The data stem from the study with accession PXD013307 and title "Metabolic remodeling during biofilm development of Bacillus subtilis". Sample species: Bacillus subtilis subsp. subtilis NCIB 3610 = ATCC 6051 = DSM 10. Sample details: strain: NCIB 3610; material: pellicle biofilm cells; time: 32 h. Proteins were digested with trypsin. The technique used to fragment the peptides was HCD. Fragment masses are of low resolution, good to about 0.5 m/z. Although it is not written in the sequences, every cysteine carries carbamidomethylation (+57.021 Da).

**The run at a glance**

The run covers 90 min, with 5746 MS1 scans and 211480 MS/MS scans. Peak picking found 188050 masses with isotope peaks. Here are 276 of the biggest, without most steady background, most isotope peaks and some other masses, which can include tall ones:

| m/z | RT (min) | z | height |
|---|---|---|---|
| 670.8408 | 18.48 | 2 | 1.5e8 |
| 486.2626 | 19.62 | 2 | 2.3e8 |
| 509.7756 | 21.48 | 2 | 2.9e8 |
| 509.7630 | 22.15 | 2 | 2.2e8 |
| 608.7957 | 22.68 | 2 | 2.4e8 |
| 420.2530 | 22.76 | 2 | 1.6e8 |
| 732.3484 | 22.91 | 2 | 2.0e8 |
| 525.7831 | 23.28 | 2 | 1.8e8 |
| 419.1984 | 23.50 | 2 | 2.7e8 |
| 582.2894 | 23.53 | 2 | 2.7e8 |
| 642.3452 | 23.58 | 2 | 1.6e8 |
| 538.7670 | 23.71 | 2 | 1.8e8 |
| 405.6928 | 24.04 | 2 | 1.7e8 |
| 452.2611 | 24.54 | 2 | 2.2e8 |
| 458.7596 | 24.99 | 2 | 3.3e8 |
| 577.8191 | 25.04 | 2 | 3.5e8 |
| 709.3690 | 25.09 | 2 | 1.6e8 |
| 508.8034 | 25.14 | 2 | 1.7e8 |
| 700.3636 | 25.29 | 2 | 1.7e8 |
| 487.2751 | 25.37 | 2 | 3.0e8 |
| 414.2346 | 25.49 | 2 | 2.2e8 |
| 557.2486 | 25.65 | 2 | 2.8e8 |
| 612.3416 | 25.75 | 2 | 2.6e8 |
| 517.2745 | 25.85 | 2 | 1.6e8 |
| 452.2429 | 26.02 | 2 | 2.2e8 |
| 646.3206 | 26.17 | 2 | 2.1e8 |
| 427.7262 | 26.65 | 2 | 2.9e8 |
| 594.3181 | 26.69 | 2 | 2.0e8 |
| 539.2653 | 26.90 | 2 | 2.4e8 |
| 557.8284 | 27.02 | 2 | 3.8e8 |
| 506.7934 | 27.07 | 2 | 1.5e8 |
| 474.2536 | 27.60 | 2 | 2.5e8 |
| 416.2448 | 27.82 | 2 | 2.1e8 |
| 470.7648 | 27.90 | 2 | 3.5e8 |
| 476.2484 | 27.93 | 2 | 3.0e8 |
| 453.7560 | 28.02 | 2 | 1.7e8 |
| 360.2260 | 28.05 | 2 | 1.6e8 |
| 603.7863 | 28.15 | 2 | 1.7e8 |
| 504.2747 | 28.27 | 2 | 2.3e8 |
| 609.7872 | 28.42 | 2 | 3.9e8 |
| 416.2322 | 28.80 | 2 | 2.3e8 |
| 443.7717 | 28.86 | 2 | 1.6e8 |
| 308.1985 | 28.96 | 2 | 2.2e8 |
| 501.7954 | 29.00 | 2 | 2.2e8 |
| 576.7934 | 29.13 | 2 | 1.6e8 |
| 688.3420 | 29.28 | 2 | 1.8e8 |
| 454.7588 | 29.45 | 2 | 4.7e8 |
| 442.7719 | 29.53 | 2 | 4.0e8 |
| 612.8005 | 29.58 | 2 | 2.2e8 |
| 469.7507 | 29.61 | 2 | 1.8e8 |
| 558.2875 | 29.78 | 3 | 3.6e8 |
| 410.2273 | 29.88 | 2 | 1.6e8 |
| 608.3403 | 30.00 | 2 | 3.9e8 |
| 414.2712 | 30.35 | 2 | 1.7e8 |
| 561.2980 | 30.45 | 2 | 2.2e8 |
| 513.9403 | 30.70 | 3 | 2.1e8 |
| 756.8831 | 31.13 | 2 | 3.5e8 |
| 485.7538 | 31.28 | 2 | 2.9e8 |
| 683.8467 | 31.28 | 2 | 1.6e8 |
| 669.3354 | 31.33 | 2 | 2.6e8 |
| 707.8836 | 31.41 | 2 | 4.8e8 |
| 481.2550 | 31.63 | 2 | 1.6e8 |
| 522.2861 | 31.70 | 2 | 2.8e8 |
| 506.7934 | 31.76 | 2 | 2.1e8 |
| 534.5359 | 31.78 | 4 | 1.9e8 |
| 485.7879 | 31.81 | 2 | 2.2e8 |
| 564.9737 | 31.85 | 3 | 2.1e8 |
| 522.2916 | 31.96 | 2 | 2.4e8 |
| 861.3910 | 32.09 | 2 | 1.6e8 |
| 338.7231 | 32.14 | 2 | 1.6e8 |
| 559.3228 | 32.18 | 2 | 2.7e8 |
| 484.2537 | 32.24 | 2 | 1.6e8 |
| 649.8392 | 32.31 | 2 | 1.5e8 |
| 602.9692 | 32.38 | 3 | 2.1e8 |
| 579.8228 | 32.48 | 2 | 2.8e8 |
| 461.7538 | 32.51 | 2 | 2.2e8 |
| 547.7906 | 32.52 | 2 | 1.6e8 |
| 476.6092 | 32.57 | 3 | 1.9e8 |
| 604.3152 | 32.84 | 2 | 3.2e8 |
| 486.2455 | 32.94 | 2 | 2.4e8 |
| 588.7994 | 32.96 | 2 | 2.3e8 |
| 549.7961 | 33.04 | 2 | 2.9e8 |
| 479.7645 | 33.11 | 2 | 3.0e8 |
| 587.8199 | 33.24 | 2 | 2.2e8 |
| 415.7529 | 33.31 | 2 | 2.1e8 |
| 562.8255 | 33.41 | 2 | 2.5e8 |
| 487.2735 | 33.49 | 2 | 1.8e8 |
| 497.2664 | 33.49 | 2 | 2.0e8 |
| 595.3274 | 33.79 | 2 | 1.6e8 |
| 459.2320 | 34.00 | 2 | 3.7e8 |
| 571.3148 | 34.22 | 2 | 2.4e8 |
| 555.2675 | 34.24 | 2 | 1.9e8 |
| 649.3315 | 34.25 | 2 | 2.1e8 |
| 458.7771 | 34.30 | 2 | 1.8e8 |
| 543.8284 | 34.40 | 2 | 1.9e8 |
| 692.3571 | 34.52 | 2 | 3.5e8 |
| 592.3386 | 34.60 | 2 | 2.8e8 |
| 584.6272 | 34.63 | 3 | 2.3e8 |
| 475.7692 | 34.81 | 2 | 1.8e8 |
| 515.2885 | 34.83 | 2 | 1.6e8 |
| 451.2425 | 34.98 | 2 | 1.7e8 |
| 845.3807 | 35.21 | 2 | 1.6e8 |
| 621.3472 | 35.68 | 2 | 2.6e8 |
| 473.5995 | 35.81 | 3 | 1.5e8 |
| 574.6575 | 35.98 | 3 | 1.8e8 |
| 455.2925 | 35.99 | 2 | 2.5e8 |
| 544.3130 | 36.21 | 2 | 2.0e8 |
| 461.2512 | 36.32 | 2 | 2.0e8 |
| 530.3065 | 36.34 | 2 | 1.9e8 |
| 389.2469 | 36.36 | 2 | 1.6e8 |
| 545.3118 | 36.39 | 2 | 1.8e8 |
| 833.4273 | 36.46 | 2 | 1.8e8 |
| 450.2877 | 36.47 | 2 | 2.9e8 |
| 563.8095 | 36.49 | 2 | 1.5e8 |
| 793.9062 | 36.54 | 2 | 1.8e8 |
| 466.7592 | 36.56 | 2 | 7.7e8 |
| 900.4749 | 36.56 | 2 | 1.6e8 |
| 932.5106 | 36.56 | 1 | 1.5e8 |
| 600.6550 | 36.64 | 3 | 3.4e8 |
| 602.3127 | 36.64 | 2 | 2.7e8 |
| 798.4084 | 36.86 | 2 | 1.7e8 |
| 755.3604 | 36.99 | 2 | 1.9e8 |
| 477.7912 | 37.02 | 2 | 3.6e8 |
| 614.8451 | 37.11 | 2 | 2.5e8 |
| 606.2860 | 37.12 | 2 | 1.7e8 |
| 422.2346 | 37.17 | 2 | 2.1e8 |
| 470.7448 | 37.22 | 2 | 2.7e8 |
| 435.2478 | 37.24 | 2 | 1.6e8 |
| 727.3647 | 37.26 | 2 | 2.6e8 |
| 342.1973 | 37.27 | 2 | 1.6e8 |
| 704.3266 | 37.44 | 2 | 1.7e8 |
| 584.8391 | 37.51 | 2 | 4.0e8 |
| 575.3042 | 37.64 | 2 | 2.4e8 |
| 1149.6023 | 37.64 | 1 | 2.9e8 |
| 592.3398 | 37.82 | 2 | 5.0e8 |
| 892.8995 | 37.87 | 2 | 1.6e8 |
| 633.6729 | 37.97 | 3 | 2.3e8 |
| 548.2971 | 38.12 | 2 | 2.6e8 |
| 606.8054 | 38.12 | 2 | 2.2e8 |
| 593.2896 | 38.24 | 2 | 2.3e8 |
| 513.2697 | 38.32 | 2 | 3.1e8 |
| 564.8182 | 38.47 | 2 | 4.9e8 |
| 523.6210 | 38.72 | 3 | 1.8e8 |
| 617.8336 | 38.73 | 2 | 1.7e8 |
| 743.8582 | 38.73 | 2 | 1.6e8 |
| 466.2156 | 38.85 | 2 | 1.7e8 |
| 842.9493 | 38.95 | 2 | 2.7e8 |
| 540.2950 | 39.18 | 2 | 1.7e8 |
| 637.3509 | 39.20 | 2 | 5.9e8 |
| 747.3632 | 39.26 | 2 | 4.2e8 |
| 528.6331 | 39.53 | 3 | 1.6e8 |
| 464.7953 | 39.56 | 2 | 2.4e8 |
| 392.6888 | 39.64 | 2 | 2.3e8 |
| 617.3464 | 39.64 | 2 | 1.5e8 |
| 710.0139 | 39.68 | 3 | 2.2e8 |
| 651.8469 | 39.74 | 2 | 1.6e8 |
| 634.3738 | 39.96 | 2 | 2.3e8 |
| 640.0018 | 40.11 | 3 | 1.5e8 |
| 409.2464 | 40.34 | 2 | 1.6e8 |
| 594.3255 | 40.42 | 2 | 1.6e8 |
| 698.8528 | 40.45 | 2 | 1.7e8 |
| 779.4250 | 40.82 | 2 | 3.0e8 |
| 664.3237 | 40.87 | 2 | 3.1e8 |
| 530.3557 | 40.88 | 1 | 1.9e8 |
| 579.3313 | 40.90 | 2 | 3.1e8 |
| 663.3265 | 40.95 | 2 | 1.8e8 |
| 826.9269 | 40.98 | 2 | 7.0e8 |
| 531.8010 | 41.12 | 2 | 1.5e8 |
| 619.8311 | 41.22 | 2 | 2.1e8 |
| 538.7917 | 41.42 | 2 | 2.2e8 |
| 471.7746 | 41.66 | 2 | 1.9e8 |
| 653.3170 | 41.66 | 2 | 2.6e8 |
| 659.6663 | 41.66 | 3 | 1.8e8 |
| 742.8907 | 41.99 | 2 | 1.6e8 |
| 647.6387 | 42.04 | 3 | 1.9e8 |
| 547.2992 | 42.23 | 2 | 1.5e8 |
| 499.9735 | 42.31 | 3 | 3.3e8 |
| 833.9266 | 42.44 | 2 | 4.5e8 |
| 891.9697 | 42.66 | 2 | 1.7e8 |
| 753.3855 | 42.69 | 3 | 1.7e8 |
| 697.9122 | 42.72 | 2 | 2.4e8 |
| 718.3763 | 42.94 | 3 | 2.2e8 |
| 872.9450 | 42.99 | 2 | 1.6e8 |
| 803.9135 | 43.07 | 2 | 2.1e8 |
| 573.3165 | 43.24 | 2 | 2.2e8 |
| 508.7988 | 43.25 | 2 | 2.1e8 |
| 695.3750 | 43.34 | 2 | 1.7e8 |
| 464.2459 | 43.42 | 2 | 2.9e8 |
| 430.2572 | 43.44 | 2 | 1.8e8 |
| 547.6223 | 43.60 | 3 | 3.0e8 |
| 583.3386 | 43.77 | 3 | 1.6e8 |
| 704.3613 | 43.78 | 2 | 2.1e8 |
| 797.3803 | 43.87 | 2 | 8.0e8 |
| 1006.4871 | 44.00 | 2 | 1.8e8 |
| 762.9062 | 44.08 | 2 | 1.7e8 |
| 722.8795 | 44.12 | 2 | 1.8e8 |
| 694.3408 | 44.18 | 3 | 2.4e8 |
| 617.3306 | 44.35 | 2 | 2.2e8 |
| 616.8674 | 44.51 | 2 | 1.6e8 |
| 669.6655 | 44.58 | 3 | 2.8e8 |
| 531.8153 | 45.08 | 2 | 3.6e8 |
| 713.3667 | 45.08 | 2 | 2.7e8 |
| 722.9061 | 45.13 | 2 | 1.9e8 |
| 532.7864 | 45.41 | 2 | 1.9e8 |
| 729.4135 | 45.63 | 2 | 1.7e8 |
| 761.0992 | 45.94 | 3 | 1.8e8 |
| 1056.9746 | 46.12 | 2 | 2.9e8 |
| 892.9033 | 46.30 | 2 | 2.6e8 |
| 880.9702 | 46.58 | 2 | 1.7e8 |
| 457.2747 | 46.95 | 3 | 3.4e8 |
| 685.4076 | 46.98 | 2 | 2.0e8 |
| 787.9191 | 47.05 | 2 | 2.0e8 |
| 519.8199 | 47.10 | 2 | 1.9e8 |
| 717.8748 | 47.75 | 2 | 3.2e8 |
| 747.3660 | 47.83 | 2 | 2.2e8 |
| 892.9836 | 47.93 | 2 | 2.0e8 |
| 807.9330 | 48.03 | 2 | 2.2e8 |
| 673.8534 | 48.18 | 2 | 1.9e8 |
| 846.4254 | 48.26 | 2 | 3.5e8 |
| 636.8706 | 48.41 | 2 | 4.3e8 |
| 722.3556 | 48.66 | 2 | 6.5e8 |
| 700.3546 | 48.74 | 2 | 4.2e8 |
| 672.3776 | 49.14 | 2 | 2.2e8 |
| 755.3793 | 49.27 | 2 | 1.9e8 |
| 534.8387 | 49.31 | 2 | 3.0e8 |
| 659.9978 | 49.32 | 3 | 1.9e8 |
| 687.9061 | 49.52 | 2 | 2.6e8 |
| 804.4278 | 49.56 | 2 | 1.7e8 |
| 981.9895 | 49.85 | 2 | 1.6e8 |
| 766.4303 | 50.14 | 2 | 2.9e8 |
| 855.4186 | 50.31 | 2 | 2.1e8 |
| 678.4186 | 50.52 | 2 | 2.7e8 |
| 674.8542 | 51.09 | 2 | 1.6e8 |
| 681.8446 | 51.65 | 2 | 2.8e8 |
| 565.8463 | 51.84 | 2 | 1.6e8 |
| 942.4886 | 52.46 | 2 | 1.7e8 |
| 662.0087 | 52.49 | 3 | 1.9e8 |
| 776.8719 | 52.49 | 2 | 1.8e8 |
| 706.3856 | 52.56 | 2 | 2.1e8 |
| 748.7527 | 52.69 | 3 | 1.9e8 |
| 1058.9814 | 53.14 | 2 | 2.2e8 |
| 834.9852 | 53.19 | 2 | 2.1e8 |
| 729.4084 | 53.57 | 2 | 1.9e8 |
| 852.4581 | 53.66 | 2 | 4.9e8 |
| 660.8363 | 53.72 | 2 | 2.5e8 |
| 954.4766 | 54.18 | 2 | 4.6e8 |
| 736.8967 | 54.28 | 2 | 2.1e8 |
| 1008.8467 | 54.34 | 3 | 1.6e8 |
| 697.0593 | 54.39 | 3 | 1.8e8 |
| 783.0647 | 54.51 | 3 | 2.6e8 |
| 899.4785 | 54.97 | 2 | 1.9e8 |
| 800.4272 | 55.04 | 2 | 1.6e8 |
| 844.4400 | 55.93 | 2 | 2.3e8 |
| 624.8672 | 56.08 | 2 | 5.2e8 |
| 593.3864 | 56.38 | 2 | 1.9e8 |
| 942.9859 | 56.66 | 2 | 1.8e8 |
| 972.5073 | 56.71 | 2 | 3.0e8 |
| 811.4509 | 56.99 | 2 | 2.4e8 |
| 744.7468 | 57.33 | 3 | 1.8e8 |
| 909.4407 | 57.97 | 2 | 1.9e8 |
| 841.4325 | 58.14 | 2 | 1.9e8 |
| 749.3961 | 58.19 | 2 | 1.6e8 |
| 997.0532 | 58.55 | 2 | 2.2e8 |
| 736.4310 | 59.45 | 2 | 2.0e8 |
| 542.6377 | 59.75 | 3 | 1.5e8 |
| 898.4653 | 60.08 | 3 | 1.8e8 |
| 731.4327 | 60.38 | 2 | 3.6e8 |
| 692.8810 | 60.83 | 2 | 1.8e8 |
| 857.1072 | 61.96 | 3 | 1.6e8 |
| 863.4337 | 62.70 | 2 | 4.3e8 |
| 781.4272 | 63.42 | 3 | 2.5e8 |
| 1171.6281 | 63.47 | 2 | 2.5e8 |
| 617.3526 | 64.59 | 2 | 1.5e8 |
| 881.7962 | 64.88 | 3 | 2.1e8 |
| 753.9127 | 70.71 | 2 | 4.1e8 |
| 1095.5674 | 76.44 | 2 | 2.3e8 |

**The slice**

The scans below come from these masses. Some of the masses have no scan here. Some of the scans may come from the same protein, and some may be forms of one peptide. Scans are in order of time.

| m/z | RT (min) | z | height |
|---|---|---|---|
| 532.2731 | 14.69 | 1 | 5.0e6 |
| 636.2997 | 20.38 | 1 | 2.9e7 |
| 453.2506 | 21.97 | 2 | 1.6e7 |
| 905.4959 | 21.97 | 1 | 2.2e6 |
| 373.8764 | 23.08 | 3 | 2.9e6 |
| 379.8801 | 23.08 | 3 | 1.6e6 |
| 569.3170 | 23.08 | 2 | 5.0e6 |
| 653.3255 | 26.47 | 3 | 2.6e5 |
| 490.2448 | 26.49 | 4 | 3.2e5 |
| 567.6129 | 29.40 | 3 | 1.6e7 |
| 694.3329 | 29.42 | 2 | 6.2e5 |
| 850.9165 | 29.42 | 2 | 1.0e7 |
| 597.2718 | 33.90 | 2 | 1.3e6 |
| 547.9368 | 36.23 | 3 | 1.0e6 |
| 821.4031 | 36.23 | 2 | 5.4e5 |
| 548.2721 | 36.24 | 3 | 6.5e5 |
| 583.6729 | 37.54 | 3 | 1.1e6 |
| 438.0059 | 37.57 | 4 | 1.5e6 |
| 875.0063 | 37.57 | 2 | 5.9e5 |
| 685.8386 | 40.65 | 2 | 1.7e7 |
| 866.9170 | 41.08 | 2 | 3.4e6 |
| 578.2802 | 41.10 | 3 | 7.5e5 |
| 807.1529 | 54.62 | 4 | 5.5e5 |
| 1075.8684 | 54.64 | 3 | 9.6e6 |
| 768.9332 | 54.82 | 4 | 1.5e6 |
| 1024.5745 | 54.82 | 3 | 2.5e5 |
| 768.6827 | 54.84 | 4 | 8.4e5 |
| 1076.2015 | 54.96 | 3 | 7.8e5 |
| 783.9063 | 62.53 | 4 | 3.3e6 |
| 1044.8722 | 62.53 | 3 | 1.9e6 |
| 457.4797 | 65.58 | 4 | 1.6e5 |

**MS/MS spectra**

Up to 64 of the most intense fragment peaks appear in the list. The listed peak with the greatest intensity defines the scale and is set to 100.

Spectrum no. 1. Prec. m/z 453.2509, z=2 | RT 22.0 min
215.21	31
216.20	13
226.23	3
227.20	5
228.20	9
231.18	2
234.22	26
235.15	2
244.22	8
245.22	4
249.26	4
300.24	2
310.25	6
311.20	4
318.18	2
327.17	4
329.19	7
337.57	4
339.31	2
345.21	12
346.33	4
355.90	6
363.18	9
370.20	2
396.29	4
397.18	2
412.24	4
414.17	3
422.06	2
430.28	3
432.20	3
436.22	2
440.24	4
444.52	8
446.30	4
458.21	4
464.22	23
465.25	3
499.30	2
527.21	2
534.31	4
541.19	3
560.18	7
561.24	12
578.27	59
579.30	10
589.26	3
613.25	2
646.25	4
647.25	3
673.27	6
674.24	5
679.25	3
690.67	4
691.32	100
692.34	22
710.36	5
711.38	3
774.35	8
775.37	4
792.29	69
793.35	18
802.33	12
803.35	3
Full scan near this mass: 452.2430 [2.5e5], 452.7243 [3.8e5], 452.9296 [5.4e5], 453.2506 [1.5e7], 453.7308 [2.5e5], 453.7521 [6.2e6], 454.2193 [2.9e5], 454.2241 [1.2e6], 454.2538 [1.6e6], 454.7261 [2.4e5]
Putative IDs:
* LTINTESK, 99%
Ions assigned: {"215.21": "b2", "234.22": "y2", "300.24": "a3", "310.25": "b3-H2O", "345.21": "y3-H2O", "363.18": "y3", "446.30": "y4-H2O", "464.22": "y4", "465.25": "y4 isotope", "561.24": "y5-NH3", "578.27": "y5", "579.30": "y5 isotope", "691.32": "y6", "692.34": "y6 isotope", "774.35": "y7-H2O", "792.29": "y7", "793.35": "y7 isotope"}

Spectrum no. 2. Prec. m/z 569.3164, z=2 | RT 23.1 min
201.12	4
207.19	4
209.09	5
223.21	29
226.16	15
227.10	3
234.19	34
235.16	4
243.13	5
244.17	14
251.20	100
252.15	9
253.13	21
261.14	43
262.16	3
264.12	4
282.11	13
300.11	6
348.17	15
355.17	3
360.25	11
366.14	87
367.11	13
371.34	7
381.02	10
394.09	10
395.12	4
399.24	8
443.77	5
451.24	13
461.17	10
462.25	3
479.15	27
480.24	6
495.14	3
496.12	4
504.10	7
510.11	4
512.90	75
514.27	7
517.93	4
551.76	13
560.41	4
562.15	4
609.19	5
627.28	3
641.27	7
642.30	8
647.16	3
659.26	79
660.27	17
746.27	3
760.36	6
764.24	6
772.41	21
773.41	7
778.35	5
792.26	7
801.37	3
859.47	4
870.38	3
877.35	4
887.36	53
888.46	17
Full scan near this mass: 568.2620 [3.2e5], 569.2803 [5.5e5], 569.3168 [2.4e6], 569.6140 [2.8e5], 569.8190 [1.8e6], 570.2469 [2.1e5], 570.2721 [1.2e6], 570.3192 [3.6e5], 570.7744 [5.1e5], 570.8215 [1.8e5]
Putative IDs:
* LHDIPTTVNK, 99%
Ions assigned: {"223.21": "a2", "243.13": "y2-H2O", "244.17": "y2-NH3", "251.20": "b2", "261.14": "y2", "282.11": "y5(2+)", "348.17": "b3-H2O", "360.25": "y3", "366.14": "b3", "367.11": "b3 isotope", "451.24": "a4", "461.17": "y4 or b4-H2O", "479.15": "b4", "480.24": "b4 isotope", "512.90": "y9(2+)", "562.15": "y5", "641.27": "y6-H2O", "642.30": "y6-NH3", "659.26": "y6", "660.27": "y6 isotope", "760.36": "b7-H2O", "772.41": "y7", "773.41": "y7 isotope", "778.35": "b7", "859.47": "b8-H2O", "870.38": "y8-NH3", "877.35": "b8", "887.36": "y8", "888.46": "y8 isotope"}

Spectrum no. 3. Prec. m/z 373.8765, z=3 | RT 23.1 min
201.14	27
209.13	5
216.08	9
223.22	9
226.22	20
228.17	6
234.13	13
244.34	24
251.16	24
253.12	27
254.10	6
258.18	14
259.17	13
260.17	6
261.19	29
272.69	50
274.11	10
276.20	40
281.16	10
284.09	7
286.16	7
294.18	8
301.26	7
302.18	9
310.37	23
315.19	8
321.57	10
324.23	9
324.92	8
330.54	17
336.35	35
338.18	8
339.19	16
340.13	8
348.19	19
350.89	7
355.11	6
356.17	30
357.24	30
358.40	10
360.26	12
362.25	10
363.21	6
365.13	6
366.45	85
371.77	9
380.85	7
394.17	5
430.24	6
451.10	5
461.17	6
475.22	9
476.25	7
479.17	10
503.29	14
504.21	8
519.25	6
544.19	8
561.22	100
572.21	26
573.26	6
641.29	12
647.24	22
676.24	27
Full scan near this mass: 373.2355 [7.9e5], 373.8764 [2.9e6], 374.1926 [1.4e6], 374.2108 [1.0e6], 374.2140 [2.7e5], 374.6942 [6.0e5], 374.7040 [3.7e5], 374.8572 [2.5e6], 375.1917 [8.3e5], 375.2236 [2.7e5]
Putative IDs:
* LHDIPTT[-18.0106]VNK, 45%
* LHDIPT[-18.0106]TVNK, 45%
These differ only in where the modification sits.
Ions assigned (best match): {"223.22": "a2", "251.16": "b2", "261.19": "y2", "272.69": "y5(2+)", "336.35": "y9(3+)", "338.18": "a3", "339.19": "b6(2+)", "348.19": "b3-H2O", "360.26": "y3", "380.85": "b7(2+)", "430.24": "b8(2+)", "479.17": "b4", "544.19": "y5", "641.29": "y6"}

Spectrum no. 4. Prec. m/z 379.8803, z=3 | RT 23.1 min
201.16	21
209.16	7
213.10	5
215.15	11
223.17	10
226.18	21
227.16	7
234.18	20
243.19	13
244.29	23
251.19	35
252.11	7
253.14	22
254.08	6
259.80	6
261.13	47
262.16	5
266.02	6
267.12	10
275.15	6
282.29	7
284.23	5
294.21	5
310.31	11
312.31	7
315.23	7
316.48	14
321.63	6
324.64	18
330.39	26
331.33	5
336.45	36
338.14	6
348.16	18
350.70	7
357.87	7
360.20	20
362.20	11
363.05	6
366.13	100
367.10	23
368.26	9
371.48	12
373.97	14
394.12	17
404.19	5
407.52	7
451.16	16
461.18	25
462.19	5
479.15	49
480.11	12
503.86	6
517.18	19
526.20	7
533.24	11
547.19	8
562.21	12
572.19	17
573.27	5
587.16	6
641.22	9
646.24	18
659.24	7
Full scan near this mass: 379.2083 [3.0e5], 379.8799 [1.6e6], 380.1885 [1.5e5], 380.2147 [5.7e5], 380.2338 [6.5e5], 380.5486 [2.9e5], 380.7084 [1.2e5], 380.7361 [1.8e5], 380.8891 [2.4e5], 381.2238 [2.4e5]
The same neutral mass as scan 2, in a different charge state and at about the same time. The peaks in common include scan 2's b2, b3, b4, y2, y3 and y5.
Putative IDs:
* LHDIPTTVNK, 99%
Ions assigned: {"223.17": "a2", "251.19": "b2", "261.13": "y2", "330.39": "y6(2+) or b6-H2O(2+)", "338.14": "a3", "348.16": "b3-H2O", "360.20": "y3", "366.13": "b3", "367.10": "b3 isotope", "373.97": "parent-H2O(3+)", "461.18": "y4 or b4-H2O", "479.15": "b4", "480.11": "b4 isotope", "562.21": "y5"}

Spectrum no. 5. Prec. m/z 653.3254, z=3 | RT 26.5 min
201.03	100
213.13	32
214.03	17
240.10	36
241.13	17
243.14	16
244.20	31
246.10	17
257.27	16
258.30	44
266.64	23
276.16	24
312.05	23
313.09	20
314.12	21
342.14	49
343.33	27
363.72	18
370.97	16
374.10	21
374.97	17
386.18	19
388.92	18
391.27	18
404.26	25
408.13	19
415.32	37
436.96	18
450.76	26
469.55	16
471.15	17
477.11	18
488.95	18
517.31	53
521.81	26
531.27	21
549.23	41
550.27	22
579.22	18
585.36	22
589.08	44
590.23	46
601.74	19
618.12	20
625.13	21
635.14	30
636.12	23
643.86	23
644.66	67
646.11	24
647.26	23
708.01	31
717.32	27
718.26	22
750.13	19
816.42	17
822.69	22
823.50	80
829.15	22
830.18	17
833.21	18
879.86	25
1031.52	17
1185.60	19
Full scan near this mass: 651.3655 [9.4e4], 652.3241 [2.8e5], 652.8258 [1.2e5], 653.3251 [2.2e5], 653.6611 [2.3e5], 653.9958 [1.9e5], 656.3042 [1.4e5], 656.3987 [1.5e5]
Putative IDs:
* EALPDEKDEDVAEIKEK, 99%
Ions assigned: {"201.03": "b2", "276.16": "y2", "314.12": "b3", "386.18": "y3-H2O", "404.26": "y3", "517.31": "y4", "531.27": "y9(2+)", "549.23": "y14(3+)", "708.01": "y12-H2O(2+)", "717.32": "y6 or y12(2+)", "816.42": "y7", "879.86": "y15(2+)"}

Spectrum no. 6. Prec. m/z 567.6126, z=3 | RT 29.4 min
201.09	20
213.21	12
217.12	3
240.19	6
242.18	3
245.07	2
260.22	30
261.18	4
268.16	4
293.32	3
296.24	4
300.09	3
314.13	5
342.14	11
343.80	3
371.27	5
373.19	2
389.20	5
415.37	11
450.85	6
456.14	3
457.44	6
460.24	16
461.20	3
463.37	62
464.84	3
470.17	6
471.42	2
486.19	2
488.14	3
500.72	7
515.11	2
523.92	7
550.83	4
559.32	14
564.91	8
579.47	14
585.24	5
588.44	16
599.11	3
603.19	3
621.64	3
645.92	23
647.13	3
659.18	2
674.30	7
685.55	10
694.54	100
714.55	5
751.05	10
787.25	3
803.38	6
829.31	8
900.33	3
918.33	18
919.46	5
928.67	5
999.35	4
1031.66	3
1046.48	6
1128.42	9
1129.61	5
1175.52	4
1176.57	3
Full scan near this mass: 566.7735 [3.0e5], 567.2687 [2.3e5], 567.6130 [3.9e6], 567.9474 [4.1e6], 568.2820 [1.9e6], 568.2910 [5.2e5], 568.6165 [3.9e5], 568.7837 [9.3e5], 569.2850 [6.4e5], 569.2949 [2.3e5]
Compared with scan 5, the neutral mass is about 257.14 Da lighter. The peaks in common include scan 5's b2 and b3. Moved by the same mass, divided by the ion's charge: that scan's y4 to 260.22 (y2 here), y7 to 559.32 (y5 here), y14(3+) to 463.37 (y12(3+) here), y15(2+) to 751.05 (y13(2+) here).
Putative IDs:
* EALPDEKDEDVAEIK, 99%
Ions assigned: {"201.09": "b2", "242.18": "y2-H2O", "260.22": "y2", "314.13": "b3", "371.27": "y3-H2O", "389.20": "y3", "460.24": "y4", "461.20": "y4 isotope", "463.37": "y12(3+)", "523.92": "y9(2+)", "559.32": "y5", "579.47": "y10-H2O(2+)", "588.44": "y10(2+)", "645.92": "y11(2+)", "674.30": "y6", "685.55": "y12-H2O(2+)", "694.54": "y12(2+)", "751.05": "y13(2+)", "803.38": "y7", "918.33": "y8", "919.46": "y8 isotope", "1046.48": "y9", "1175.52": "y10", "1176.57": "y10 isotope"}

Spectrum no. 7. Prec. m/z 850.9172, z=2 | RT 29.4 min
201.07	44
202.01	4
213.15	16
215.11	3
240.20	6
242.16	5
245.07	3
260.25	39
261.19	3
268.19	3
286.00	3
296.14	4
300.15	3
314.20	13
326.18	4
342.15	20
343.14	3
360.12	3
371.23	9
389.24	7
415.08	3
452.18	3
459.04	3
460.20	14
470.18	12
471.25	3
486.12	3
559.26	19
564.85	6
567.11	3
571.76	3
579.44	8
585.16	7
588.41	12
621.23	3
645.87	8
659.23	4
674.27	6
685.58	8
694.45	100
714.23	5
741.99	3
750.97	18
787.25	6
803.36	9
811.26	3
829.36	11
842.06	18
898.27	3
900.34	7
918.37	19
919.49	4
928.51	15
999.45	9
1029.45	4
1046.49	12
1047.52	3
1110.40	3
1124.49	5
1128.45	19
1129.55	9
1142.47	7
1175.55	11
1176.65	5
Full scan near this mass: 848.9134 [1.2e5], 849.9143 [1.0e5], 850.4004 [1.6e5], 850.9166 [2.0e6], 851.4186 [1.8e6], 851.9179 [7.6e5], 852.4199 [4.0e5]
Same neutral mass as scan 6, at another charge and at about the same time. Shared peaks include scan 6's y7, y8, y9, y10, y10(2+), y11(2+), y12(2+) and y13(2+).
Putative IDs:
* EALPDEKDEDVAEIK, 99%
Ions assigned: {"201.07": "b2", "242.16": "y2-H2O", "260.25": "y2", "296.14": "b3-H2O", "314.20": "b3", "371.23": "y3-H2O", "389.24": "y3", "460.20": "y4", "559.26": "y5", "579.44": "y10-H2O(2+)", "588.41": "y10(2+)", "645.87": "y11(2+)", "674.27": "y6", "694.45": "y12(2+)", "750.97": "y13(2+)", "803.36": "y7", "842.06": "parent-H2O(2+)", "898.27": "b8", "900.34": "y8-H2O", "918.37": "y8", "919.49": "y8 isotope", "999.45": "a9", "1029.45": "y9-NH3", "1046.49": "y9", "1047.52": "y9 isotope", "1124.49": "b10-H2O", "1142.47": "b10", "1175.55": "y10", "1176.65": "y10 isotope"}

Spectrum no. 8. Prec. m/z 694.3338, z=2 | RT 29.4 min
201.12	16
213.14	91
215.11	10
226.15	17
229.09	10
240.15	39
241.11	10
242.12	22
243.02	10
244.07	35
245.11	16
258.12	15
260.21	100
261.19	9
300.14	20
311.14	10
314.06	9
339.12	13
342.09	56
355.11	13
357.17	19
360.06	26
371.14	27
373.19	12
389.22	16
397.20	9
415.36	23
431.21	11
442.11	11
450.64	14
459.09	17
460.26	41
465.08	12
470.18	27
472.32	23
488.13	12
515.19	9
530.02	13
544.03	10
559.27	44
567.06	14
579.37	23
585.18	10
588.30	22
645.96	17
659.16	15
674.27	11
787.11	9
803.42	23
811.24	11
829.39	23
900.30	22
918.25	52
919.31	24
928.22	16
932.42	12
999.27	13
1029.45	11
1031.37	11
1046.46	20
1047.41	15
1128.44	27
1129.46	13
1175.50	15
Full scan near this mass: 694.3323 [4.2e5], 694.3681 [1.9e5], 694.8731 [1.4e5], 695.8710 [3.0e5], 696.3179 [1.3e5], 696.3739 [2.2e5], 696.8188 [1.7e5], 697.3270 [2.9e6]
Relative to scan 6, this peptide measures about 313.16 Da lighter. The two peak together, so the shorter may have broken off the longer in the ion source. The peaks in common include scan 6's y5, y6, y7, y8, y9, y10, y10(2+) and y11(2+).
Putative IDs:
* PDEKDEDVAEIK, 99%
Ions assigned: {"213.14": "b2", "242.12": "y2-H2O", "260.21": "y2", "314.06": "a3", "342.09": "b3", "389.22": "y3", "460.26": "y4", "470.18": "b4", "559.27": "y5", "585.18": "b5", "588.30": "y10(2+)", "645.96": "y11(2+)", "674.27": "y6", "803.42": "y7", "811.24": "b7-H2O", "829.39": "b7", "918.25": "y8", "919.31": "y8 isotope", "1029.45": "y9-NH3", "1046.46": "y9", "1047.41": "y9 isotope", "1128.44": "b10", "1129.46": "b10 isotope", "1175.50": "y10"}

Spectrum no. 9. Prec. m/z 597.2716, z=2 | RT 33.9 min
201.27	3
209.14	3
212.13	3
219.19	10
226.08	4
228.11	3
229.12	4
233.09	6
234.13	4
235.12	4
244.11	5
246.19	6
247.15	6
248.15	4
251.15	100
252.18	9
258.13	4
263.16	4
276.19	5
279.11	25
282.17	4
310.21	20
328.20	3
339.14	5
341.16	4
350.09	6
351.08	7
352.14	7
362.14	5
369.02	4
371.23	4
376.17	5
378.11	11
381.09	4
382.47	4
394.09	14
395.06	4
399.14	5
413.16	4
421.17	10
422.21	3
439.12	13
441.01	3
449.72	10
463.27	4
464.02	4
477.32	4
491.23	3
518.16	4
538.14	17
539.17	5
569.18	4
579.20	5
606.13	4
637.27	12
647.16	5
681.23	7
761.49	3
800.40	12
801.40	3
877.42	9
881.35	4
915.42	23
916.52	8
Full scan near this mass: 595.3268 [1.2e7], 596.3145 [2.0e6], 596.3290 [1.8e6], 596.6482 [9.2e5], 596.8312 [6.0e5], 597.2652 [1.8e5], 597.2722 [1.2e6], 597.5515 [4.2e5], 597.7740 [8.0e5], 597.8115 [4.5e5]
Putative IDs:
* DYDYVVEYK, 99%
Ions assigned: {"251.15": "a2", "279.11": "b2", "310.21": "y2", "376.17": "b3-H2O", "394.09": "b3", "395.06": "b3 isotope", "421.17": "y3-H2O", "439.12": "y3", "538.14": "y4", "637.27": "y5", "800.40": "y6", "801.40": "y6 isotope", "915.42": "y7", "916.52": "y7 isotope"}

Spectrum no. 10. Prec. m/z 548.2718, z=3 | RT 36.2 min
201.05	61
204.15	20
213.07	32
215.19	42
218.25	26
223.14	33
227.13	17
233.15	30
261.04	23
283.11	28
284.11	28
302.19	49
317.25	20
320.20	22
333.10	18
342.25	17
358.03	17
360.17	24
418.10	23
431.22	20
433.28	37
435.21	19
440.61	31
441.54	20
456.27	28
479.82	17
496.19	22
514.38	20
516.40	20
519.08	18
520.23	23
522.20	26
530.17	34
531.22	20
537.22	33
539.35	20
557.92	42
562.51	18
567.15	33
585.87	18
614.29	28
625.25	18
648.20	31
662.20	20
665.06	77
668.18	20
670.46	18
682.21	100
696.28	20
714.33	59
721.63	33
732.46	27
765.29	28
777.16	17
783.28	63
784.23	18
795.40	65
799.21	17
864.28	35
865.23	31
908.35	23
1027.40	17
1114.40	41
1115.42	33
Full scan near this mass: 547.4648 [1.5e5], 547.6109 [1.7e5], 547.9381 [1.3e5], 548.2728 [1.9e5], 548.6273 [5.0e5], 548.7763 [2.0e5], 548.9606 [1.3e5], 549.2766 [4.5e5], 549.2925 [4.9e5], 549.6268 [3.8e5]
Putative IDs:
* SLLTLSYSDEDKDR with an M+1 precursor, 99%
Ions assigned: {"201.05": "b2", "418.10": "y3", "433.28": "b8(2+)", "514.38": "y8(2+)", "519.08": "y13(3+)", "557.92": "y9(2+)", "614.29": "y10(2+)", "662.20": "y5", "665.06": "y11(2+)", "721.63": "y12(2+)", "777.16": "y6", "864.28": "y7", "1027.40": "y8", "1114.40": "y9", "1115.42": "y9 isotope"}

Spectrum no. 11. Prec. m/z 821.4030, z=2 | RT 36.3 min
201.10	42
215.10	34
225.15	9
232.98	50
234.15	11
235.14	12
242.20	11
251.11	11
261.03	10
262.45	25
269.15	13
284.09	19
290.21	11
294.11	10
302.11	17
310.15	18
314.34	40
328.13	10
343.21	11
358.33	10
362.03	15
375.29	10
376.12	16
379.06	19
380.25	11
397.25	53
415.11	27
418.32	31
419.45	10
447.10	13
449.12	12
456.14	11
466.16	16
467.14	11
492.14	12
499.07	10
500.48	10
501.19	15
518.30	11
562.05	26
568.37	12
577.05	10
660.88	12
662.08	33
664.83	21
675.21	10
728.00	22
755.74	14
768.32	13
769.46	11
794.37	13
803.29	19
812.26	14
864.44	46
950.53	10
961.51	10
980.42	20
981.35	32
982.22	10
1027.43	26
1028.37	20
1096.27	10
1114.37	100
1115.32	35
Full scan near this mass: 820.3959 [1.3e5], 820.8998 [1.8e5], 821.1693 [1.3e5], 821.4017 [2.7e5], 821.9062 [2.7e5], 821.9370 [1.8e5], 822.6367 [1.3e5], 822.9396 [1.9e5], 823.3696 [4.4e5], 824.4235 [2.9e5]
Putative IDs:
* SLLTLSYSDEDKDR, 99%
Ions assigned: {"201.10": "b2", "290.21": "y2", "314.34": "b3", "397.25": "b4-H2O", "415.11": "b4", "418.32": "y3", "419.45": "y3 isotope", "662.08": "y5", "664.83": "y11(2+)", "812.26": "parent-H2O(2+)", "864.44": "y7", "980.42": "b9", "1027.43": "y8", "1028.37": "y8 isotope", "1114.37": "y9", "1115.32": "y9 isotope"}

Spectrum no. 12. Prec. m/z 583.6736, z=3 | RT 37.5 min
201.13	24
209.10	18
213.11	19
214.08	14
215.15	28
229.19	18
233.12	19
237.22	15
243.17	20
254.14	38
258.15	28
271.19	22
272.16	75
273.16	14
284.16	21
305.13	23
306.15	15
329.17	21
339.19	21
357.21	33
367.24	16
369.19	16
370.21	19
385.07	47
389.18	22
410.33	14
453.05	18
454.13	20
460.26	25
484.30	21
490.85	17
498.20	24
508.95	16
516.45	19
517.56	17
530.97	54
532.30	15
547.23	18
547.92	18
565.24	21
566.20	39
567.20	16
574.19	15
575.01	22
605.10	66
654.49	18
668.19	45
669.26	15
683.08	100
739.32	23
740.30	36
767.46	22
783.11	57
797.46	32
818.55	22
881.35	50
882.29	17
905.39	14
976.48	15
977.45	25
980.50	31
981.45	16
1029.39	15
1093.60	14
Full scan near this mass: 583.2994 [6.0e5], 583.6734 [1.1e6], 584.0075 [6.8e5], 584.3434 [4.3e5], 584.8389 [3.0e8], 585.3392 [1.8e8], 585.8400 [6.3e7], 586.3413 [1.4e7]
Putative IDs:
* LASLGVDLVNVHAAGGKK, 99%
Ions assigned: {"254.14": "b3-H2O", "272.16": "b3", "367.24": "b4-H2O", "385.07": "b4", "389.18": "y4", "460.26": "y5", "490.85": "y10(2+)", "530.97": "y6", "547.23": "y11(2+)", "605.10": "y12(2+)", "654.49": "y13(2+)", "668.19": "y7", "669.26": "y7 isotope", "683.08": "y14(2+)", "739.32": "y15(2+)", "767.46": "y8", "783.11": "y16(2+)", "818.55": "y17(2+)", "881.35": "y9", "882.29": "y9 isotope", "980.50": "y10", "981.45": "y10 isotope", "1093.60": "y11"}

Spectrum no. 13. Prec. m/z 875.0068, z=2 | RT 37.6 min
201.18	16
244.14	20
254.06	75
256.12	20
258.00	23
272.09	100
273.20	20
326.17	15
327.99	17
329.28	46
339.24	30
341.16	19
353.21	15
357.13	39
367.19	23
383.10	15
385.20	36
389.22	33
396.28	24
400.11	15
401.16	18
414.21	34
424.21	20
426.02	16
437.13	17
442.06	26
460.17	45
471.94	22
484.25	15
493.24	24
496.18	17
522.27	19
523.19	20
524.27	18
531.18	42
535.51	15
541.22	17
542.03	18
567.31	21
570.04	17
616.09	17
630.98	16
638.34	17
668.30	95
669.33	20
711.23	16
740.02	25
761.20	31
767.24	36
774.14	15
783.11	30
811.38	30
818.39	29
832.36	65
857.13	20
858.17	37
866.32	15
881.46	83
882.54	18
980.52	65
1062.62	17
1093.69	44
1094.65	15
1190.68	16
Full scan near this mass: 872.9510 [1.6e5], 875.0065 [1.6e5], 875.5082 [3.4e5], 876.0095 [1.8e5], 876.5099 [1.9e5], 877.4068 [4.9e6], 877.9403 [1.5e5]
The same neutral mass as scan 12, at another charge and at about the same time. The peaks in common include scan 12's y6, y7, y8, y9, y10, y11, y16(2+) and y17(2+).
Putative IDs:
* LASLGVDLVNVHAAGGKK, 99%
Ions assigned: {"244.14": "a3", "254.06": "b3-H2O", "272.09": "b3", "367.19": "b4-H2O", "385.20": "b4", "389.22": "y4", "414.21": "a5", "424.21": "b5-H2O", "442.06": "b5", "460.17": "y5", "523.19": "b6-H2O", "531.18": "y6", "541.22": "b6", "638.34": "b7-H2O", "668.30": "y7", "669.33": "y7 isotope", "767.24": "y8", "783.11": "y16(2+)", "818.39": "y17(2+)", "881.46": "y9", "882.54": "y9 isotope", "980.52": "y10", "1093.69": "y11", "1094.65": "y11 isotope"}

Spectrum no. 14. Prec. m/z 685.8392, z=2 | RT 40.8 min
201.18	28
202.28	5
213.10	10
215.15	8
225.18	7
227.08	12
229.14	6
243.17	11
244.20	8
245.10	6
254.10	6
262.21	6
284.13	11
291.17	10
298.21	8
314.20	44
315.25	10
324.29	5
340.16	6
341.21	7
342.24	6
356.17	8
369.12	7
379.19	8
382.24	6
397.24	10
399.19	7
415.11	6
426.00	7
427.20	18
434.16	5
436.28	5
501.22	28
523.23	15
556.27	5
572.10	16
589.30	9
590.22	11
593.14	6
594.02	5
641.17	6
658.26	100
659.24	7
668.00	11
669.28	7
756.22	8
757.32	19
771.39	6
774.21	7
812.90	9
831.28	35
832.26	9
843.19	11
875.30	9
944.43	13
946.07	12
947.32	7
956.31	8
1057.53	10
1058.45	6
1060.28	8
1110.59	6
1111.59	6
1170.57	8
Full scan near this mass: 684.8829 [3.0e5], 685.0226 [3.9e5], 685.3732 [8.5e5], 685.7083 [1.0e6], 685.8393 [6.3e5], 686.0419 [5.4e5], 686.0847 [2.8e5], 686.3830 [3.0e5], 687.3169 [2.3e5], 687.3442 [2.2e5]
Compared with scan 11, this peptide measures about 271.13 Da lighter. Recurring here: that scan's b2, b3 and b4. Shifted by that mass: that scan's y7 to 593.14 (y5 here), y8 to 756.22 (y6 here), y9 to 843.19 (y7 here).
Putative IDs:
* SLLTLSYSDEDK, 99%
Ions assigned: {"201.18": "b2", "262.21": "y2", "314.20": "b3", "397.24": "b4-H2O", "415.11": "b4", "593.14": "y5", "756.22": "y6", "843.19": "y7", "956.31": "y8", "1057.53": "y9", "1058.45": "y9 isotope", "1170.57": "y10"}

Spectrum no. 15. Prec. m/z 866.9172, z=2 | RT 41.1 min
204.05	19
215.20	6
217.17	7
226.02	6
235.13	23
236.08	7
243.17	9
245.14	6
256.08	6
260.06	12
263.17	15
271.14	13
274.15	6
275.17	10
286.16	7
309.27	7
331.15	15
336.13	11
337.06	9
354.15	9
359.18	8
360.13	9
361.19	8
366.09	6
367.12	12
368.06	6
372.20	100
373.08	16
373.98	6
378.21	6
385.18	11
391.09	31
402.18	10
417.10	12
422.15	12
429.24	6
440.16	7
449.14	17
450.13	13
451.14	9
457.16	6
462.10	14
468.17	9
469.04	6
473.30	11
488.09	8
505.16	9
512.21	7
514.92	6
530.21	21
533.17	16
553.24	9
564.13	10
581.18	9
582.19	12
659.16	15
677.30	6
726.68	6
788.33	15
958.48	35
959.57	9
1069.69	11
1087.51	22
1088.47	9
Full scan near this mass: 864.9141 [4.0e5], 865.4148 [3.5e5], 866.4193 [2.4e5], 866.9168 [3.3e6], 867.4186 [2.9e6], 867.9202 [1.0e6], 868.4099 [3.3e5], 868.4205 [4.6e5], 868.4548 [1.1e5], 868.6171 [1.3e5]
Putative IDs:
* MMQAALEGLEEGTPAGK, 99%
Ions assigned: {"204.05": "y2", "235.13": "a2", "245.14": "b2-H2O", "263.17": "b2", "275.17": "y3", "354.15": "y4-H2O", "372.20": "y4", "391.09": "b3", "462.10": "b4", "473.30": "y5", "505.16": "a5", "512.21": "y6-H2O", "530.21": "y6", "533.17": "b5", "659.16": "y7", "788.33": "y8", "958.48": "y10", "959.57": "y10 isotope", "1087.51": "y11", "1088.47": "y11 isotope"}

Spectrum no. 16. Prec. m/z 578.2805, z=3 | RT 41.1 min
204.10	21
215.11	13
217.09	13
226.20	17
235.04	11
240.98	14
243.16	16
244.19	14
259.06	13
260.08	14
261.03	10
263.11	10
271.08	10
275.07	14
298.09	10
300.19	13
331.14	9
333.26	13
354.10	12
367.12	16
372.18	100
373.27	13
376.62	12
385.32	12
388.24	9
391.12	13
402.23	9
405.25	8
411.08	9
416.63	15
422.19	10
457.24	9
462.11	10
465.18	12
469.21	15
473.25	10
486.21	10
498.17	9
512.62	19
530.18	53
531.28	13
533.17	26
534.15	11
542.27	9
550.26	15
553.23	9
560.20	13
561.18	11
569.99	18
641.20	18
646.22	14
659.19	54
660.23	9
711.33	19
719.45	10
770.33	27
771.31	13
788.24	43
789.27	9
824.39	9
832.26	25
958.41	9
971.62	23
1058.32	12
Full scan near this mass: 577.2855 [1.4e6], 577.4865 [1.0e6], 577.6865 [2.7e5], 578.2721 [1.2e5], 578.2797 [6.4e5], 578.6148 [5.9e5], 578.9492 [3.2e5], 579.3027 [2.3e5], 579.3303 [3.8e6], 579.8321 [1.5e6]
Same neutral mass as scan 15, in a different charge state and at about the same time. The peaks in common include that scan's b5, y2, y3, y4, y6, y7, y8 and y10.
Putative IDs:
* MMQAALEGLEEGTPAGK, 99%
Ions assigned: {"204.10": "y2", "235.04": "a2", "275.07": "y3", "354.10": "y4-H2O", "372.18": "y4", "373.27": "y4 isotope", "391.12": "b3", "416.63": "b8(2+)", "462.11": "b4", "473.25": "y5 or b9(2+)", "530.18": "y6", "531.28": "y6 isotope", "533.17": "b5", "534.15": "b5 isotope", "641.20": "y7-H2O", "646.22": "b6", "659.19": "y7", "660.23": "y7 isotope", "788.24": "y8", "789.27": "y8 isotope", "832.26": "b8", "958.41": "y10"}

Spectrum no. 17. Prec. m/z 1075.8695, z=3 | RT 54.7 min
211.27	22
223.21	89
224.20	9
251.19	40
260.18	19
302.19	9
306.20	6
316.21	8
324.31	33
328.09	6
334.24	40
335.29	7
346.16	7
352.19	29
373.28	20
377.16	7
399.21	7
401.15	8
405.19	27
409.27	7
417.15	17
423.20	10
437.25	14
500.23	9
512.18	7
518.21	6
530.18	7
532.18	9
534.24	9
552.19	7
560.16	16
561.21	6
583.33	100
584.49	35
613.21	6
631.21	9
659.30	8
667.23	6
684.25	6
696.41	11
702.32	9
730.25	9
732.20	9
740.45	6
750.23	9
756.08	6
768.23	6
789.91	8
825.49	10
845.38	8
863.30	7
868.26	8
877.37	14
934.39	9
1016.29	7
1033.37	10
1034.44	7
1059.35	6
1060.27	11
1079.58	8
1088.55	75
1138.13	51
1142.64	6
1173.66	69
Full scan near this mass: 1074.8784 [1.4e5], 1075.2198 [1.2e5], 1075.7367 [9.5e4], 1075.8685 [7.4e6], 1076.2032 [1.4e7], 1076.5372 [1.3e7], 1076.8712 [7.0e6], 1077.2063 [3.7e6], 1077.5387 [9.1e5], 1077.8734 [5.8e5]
Putative IDs:
* SYTAEDTLAVGSYDHPVYNSTEEIPLLLK, 99%
Ions assigned: {"223.21": "a2", "251.19": "b2", "260.18": "y2", "334.24": "b6(2+) or b3-H2O", "352.19": "b3", "373.28": "y3", "405.19": "b4-H2O", "423.20": "b4", "534.24": "b5-H2O", "552.19": "b5", "583.33": "y5", "584.49": "y5 isotope", "667.23": "b6", "696.41": "y6", "750.23": "b7-H2O", "768.23": "b7", "825.49": "y7", "845.38": "b16-H2O(2+)", "863.30": "b8-H2O", "877.37": "y15(2+)", "934.39": "b9-H2O or y16(2+)", "1016.29": "y17(2+)", "1033.37": "b19-H2O(2+) or b10-H2O", "1088.55": "y19(2+)", "1142.64": "y10"}

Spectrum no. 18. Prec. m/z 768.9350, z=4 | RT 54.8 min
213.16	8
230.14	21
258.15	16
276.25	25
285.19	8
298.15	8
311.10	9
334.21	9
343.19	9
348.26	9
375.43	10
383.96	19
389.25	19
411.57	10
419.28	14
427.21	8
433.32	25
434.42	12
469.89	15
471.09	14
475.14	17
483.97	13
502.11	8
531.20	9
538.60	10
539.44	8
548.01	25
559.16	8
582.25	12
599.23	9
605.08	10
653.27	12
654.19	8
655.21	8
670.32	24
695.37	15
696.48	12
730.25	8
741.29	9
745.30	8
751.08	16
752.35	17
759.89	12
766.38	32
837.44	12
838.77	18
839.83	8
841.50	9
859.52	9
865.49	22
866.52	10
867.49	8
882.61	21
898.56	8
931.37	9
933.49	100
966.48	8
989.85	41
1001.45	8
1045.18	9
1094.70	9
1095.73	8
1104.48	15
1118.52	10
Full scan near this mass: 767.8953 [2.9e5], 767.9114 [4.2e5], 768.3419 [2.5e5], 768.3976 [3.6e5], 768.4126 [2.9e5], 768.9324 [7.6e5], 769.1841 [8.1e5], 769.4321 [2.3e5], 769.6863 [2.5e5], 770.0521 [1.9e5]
Putative IDs:
* KRPSLIAVTQLTSTSEQIMKDELLIEK with an M+1 precursor, 90%
* KRPSLIAVTQLTSTSEQ[+0.9840]IMKDELLIEK, 5%
The extra dalton could be deamidation or an isotope peak.
Ions assigned (best match): {"258.15": "y2-H2O", "276.25": "y2", "285.19": "b2", "348.26": "b6(2+)", "383.96": "b7(2+)", "389.25": "y3", "433.32": "b8(2+)", "483.97": "b9(2+)", "502.11": "y4", "548.01": "b10(2+)", "582.25": "b5", "695.37": "b6", "766.38": "b7", "838.77": "y14(2+)", "841.50": "y7-H2O", "859.52": "y7", "865.49": "b8", "866.52": "b8 isotope", "882.61": "y15(2+)", "966.48": "b9", "989.85": "y17(2+)", "1094.70": "b10", "1095.73": "b10 isotope", "1104.48": "y19(2+)", "1118.52": "y9"}

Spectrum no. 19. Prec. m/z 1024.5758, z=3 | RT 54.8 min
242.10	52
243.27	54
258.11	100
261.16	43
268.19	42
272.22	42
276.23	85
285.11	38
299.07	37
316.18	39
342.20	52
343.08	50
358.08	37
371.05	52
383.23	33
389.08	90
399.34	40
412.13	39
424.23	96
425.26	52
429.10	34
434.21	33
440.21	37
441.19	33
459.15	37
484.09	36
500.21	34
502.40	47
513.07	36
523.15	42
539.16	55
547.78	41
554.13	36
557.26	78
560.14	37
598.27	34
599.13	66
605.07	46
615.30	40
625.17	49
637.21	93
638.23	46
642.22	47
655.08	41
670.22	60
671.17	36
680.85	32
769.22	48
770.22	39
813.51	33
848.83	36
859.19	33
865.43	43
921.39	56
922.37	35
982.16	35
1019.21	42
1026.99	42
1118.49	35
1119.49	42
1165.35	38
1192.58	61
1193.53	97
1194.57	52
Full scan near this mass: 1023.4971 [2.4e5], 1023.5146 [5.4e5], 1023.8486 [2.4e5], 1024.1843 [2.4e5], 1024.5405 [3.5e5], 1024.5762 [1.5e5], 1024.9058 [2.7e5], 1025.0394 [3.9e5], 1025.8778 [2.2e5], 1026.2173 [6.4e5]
Putative IDs:
* KRPSLIAVTQLTSTSEQIMKDELLIEK, 99%
Ions assigned: {"276.23": "y2", "484.09": "b9(2+)", "502.40": "y4", "615.30": "y5", "655.08": "b12(2+)", "921.39": "b17(2+)", "1118.49": "y9"}

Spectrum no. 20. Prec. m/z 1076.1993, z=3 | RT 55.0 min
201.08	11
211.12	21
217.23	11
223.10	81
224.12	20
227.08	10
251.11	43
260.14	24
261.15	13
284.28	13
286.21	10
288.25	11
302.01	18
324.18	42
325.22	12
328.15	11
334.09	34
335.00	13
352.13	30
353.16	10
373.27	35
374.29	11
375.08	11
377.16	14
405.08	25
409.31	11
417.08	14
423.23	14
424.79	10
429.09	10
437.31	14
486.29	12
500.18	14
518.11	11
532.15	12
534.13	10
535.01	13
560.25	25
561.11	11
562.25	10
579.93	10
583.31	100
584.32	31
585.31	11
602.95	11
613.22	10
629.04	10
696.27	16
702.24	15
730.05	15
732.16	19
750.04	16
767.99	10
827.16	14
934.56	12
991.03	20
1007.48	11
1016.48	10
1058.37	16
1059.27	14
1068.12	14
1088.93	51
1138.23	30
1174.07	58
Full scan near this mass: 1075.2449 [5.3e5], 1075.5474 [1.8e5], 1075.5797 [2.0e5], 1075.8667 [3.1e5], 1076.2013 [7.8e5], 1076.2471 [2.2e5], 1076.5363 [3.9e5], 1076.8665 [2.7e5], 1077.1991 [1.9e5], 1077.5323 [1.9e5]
Compared with scan 17, the neutral mass is about 0.99 Da heavier. Recurring here: scan 17's b2, b3, b4, y2, y3, y5, y17(2+) and y19(2+).
Putative IDs:
* SYTAEDTLAVGSYDHPVYN[+0.9840]STEEIPLLLK, 75%
Ions assigned: {"223.10": "a2", "251.11": "b2", "260.14": "y2", "324.18": "a3", "334.09": "b3-H2O or b6(2+)", "352.13": "b3", "353.16": "b3 isotope", "373.27": "y3", "374.29": "y3 isotope", "423.23": "b4", "486.29": "y4", "583.31": "y5", "584.32": "y5 isotope", "1016.48": "y17(2+)", "1088.93": "y19(2+)", "1138.23": "y20(2+)", "1174.07": "y21(2+)"}

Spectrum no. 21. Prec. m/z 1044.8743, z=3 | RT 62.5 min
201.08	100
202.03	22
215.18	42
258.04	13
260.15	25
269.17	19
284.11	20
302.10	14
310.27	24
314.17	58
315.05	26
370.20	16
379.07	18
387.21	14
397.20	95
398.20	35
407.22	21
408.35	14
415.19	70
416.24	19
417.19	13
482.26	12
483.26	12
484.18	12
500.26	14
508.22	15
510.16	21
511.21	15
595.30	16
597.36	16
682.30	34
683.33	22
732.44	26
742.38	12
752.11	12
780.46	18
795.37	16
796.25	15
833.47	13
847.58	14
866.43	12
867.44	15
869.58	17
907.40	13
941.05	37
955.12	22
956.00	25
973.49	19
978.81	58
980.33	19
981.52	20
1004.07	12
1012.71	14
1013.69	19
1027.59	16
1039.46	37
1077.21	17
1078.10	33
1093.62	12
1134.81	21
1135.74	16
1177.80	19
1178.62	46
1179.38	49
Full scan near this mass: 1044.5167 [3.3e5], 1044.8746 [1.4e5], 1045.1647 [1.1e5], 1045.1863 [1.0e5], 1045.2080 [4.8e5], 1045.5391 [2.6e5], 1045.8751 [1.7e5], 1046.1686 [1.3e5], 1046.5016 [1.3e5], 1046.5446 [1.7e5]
Against scan 11, the neutral mass is about 1490.81 Da heavier. Recurring here: that scan's b2, b3 and b4.
Putative IDs:
* SLLTLSYSDEDKDRTESVLNAISSTFLK, 99%
Ions assigned: {"201.08": "b2", "260.15": "y2", "314.17": "b3", "387.21": "a4", "397.20": "b4-H2O", "398.20": "b4-H2O isotope", "407.22": "y3", "415.19": "b4", "416.24": "b4 isotope", "500.26": "a5", "508.22": "y4", "595.30": "y5", "597.36": "b6-H2O", "682.30": "y6", "795.37": "y7", "833.47": "y15(2+)", "866.43": "y8", "955.12": "y17(2+)", "1012.71": "y18(2+)", "1077.21": "y19(2+) or b19(2+)", "1093.62": "y10", "1134.81": "y20(2+)"}

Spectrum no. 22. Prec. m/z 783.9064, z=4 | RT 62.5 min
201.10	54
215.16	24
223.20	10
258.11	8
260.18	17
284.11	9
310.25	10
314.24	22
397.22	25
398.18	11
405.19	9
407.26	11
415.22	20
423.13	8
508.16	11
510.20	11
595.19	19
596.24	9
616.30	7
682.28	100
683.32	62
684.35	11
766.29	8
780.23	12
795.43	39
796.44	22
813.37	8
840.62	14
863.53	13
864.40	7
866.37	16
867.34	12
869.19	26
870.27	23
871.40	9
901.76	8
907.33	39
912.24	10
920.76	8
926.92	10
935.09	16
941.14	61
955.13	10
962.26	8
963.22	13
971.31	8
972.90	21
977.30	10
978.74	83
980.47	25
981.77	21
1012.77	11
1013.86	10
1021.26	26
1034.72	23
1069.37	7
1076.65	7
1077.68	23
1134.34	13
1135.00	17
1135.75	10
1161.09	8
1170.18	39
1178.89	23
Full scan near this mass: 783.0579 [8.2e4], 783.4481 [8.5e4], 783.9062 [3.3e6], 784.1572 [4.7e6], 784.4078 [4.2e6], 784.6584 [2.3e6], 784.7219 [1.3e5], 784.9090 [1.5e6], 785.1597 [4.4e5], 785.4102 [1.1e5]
Same neutral mass as scan 21, in a different charge state and at about the same time. The peaks in common include scan 21's y4, y5, y6, y7, y8, y17(2+), y18(2+) and y20(2+).
Putative IDs:
* SLLTLSYSDEDKDRTESVLNAISSTFLK, 99%
Ions assigned: {"201.10": "b2", "260.18": "y2", "314.24": "b3", "397.22": "b4-H2O", "407.26": "y3", "415.22": "b4", "508.16": "y4", "595.19": "y5", "596.24": "y5 isotope", "682.28": "y6", "795.43": "y7", "796.44": "y7 isotope", "866.37": "y8", "955.13": "y17(2+)", "980.47": "y9 or b9", "1012.77": "y18(2+)", "1076.65": "y10-NH3", "1135.00": "y20(2+)"}

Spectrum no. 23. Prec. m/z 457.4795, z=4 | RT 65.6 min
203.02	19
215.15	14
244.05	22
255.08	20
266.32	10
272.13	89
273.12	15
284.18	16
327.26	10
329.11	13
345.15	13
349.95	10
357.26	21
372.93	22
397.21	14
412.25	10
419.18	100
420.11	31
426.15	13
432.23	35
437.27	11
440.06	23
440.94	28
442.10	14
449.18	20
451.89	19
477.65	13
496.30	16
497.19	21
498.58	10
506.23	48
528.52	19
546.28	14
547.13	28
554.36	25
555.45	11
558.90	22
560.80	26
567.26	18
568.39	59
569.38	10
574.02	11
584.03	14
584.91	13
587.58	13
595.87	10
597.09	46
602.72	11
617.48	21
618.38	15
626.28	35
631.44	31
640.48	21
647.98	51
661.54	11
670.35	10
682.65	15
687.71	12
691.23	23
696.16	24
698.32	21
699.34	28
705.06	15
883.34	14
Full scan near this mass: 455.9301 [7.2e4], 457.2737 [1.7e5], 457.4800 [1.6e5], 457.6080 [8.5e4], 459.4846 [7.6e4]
Putative IDs: unidentified

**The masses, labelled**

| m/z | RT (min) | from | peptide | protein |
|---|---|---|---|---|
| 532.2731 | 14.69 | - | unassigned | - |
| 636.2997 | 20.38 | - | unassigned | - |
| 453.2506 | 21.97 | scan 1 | LTINTESK | tuaF |
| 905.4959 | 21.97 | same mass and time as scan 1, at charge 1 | LTINTESK | tuaF |
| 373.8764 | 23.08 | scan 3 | LHDIPTT[-18.0106]VNK (site uncertain) | pyrF |
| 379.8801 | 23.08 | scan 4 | LHDIPTTVNK | pyrF |
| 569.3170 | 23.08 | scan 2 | LHDIPTTVNK | pyrF |
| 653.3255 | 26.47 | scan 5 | EALPDEKDEDVAEIKEK | tuaF |
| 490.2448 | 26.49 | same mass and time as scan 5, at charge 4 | EALPDEKDEDVAEIKEK | tuaF |
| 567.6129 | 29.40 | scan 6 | EALPDEKDEDVAEIK | tuaF |
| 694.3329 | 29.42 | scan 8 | PDEKDEDVAEIK | tuaF |
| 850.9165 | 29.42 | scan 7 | EALPDEKDEDVAEIK | tuaF |
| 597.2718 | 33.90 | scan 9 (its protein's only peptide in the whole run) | DYDYVVEYK | cotC (rests on one peptide) |
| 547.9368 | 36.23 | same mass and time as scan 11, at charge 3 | SLLTLSYSDEDKDR | tuaF |
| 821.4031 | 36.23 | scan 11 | SLLTLSYSDEDKDR | tuaF |
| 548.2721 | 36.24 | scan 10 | SLLTLSYSDEDKDR with an M+1 precursor | tuaF |
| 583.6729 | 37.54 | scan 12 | LASLGVDLVNVHAAGGKK | pyrF |
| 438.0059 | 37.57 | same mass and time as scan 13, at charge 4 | LASLGVDLVNVHAAGGKK | pyrF |
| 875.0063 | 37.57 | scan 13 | LASLGVDLVNVHAAGGKK | pyrF |
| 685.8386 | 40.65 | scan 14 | SLLTLSYSDEDK | tuaF |
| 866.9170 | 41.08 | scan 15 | MMQAALEGLEEGTPAGK | pyrF |
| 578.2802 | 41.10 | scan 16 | MMQAALEGLEEGTPAGK | pyrF |
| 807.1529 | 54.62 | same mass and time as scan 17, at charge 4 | SYTAEDTLAVGSYDHPVYNSTEEIPLLLK | tuaF |
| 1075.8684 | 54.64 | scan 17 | SYTAEDTLAVGSYDHPVYNSTEEIPLLLK | tuaF |
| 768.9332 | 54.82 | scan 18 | KRPSLIAVTQLTSTSEQIMKDELLIEK with an M+1 precursor | pyrF |
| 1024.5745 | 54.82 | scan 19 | KRPSLIAVTQLTSTSEQIMKDELLIEK | pyrF |
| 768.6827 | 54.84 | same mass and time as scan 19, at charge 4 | KRPSLIAVTQLTSTSEQIMKDELLIEK | pyrF |
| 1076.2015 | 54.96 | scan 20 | SYTAEDTLAVGSYDHPVYN[+0.9840]STEEIPLLLK (uncertain) | tuaF, if the peptide is right |
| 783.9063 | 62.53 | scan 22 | SLLTLSYSDEDKDRTESVLNAISSTFLK | tuaF |
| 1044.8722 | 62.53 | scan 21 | SLLTLSYSDEDKDRTESVLNAISSTFLK | tuaF |
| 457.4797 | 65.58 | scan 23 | unassigned | - |

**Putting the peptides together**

- Scans 1, 5, 6, 7, 8, 10, 11, 14, 17, 21 and 22: 8 peptides of Teichuronic acid biosynthesis protein TuaF (tuaF, O32269). These scans cover residues 42-70 and 77-129 of its 226 residues. Scan 20 may belong here too.
- Scans 2, 3, 4, 12, 13, 15, 16, 18 and 19: 4 peptides of Orotidine 5'-phosphate decarboxylase (pyrF, P25971). These scans cover residues 63-72 and 77-138 of its 239 residues.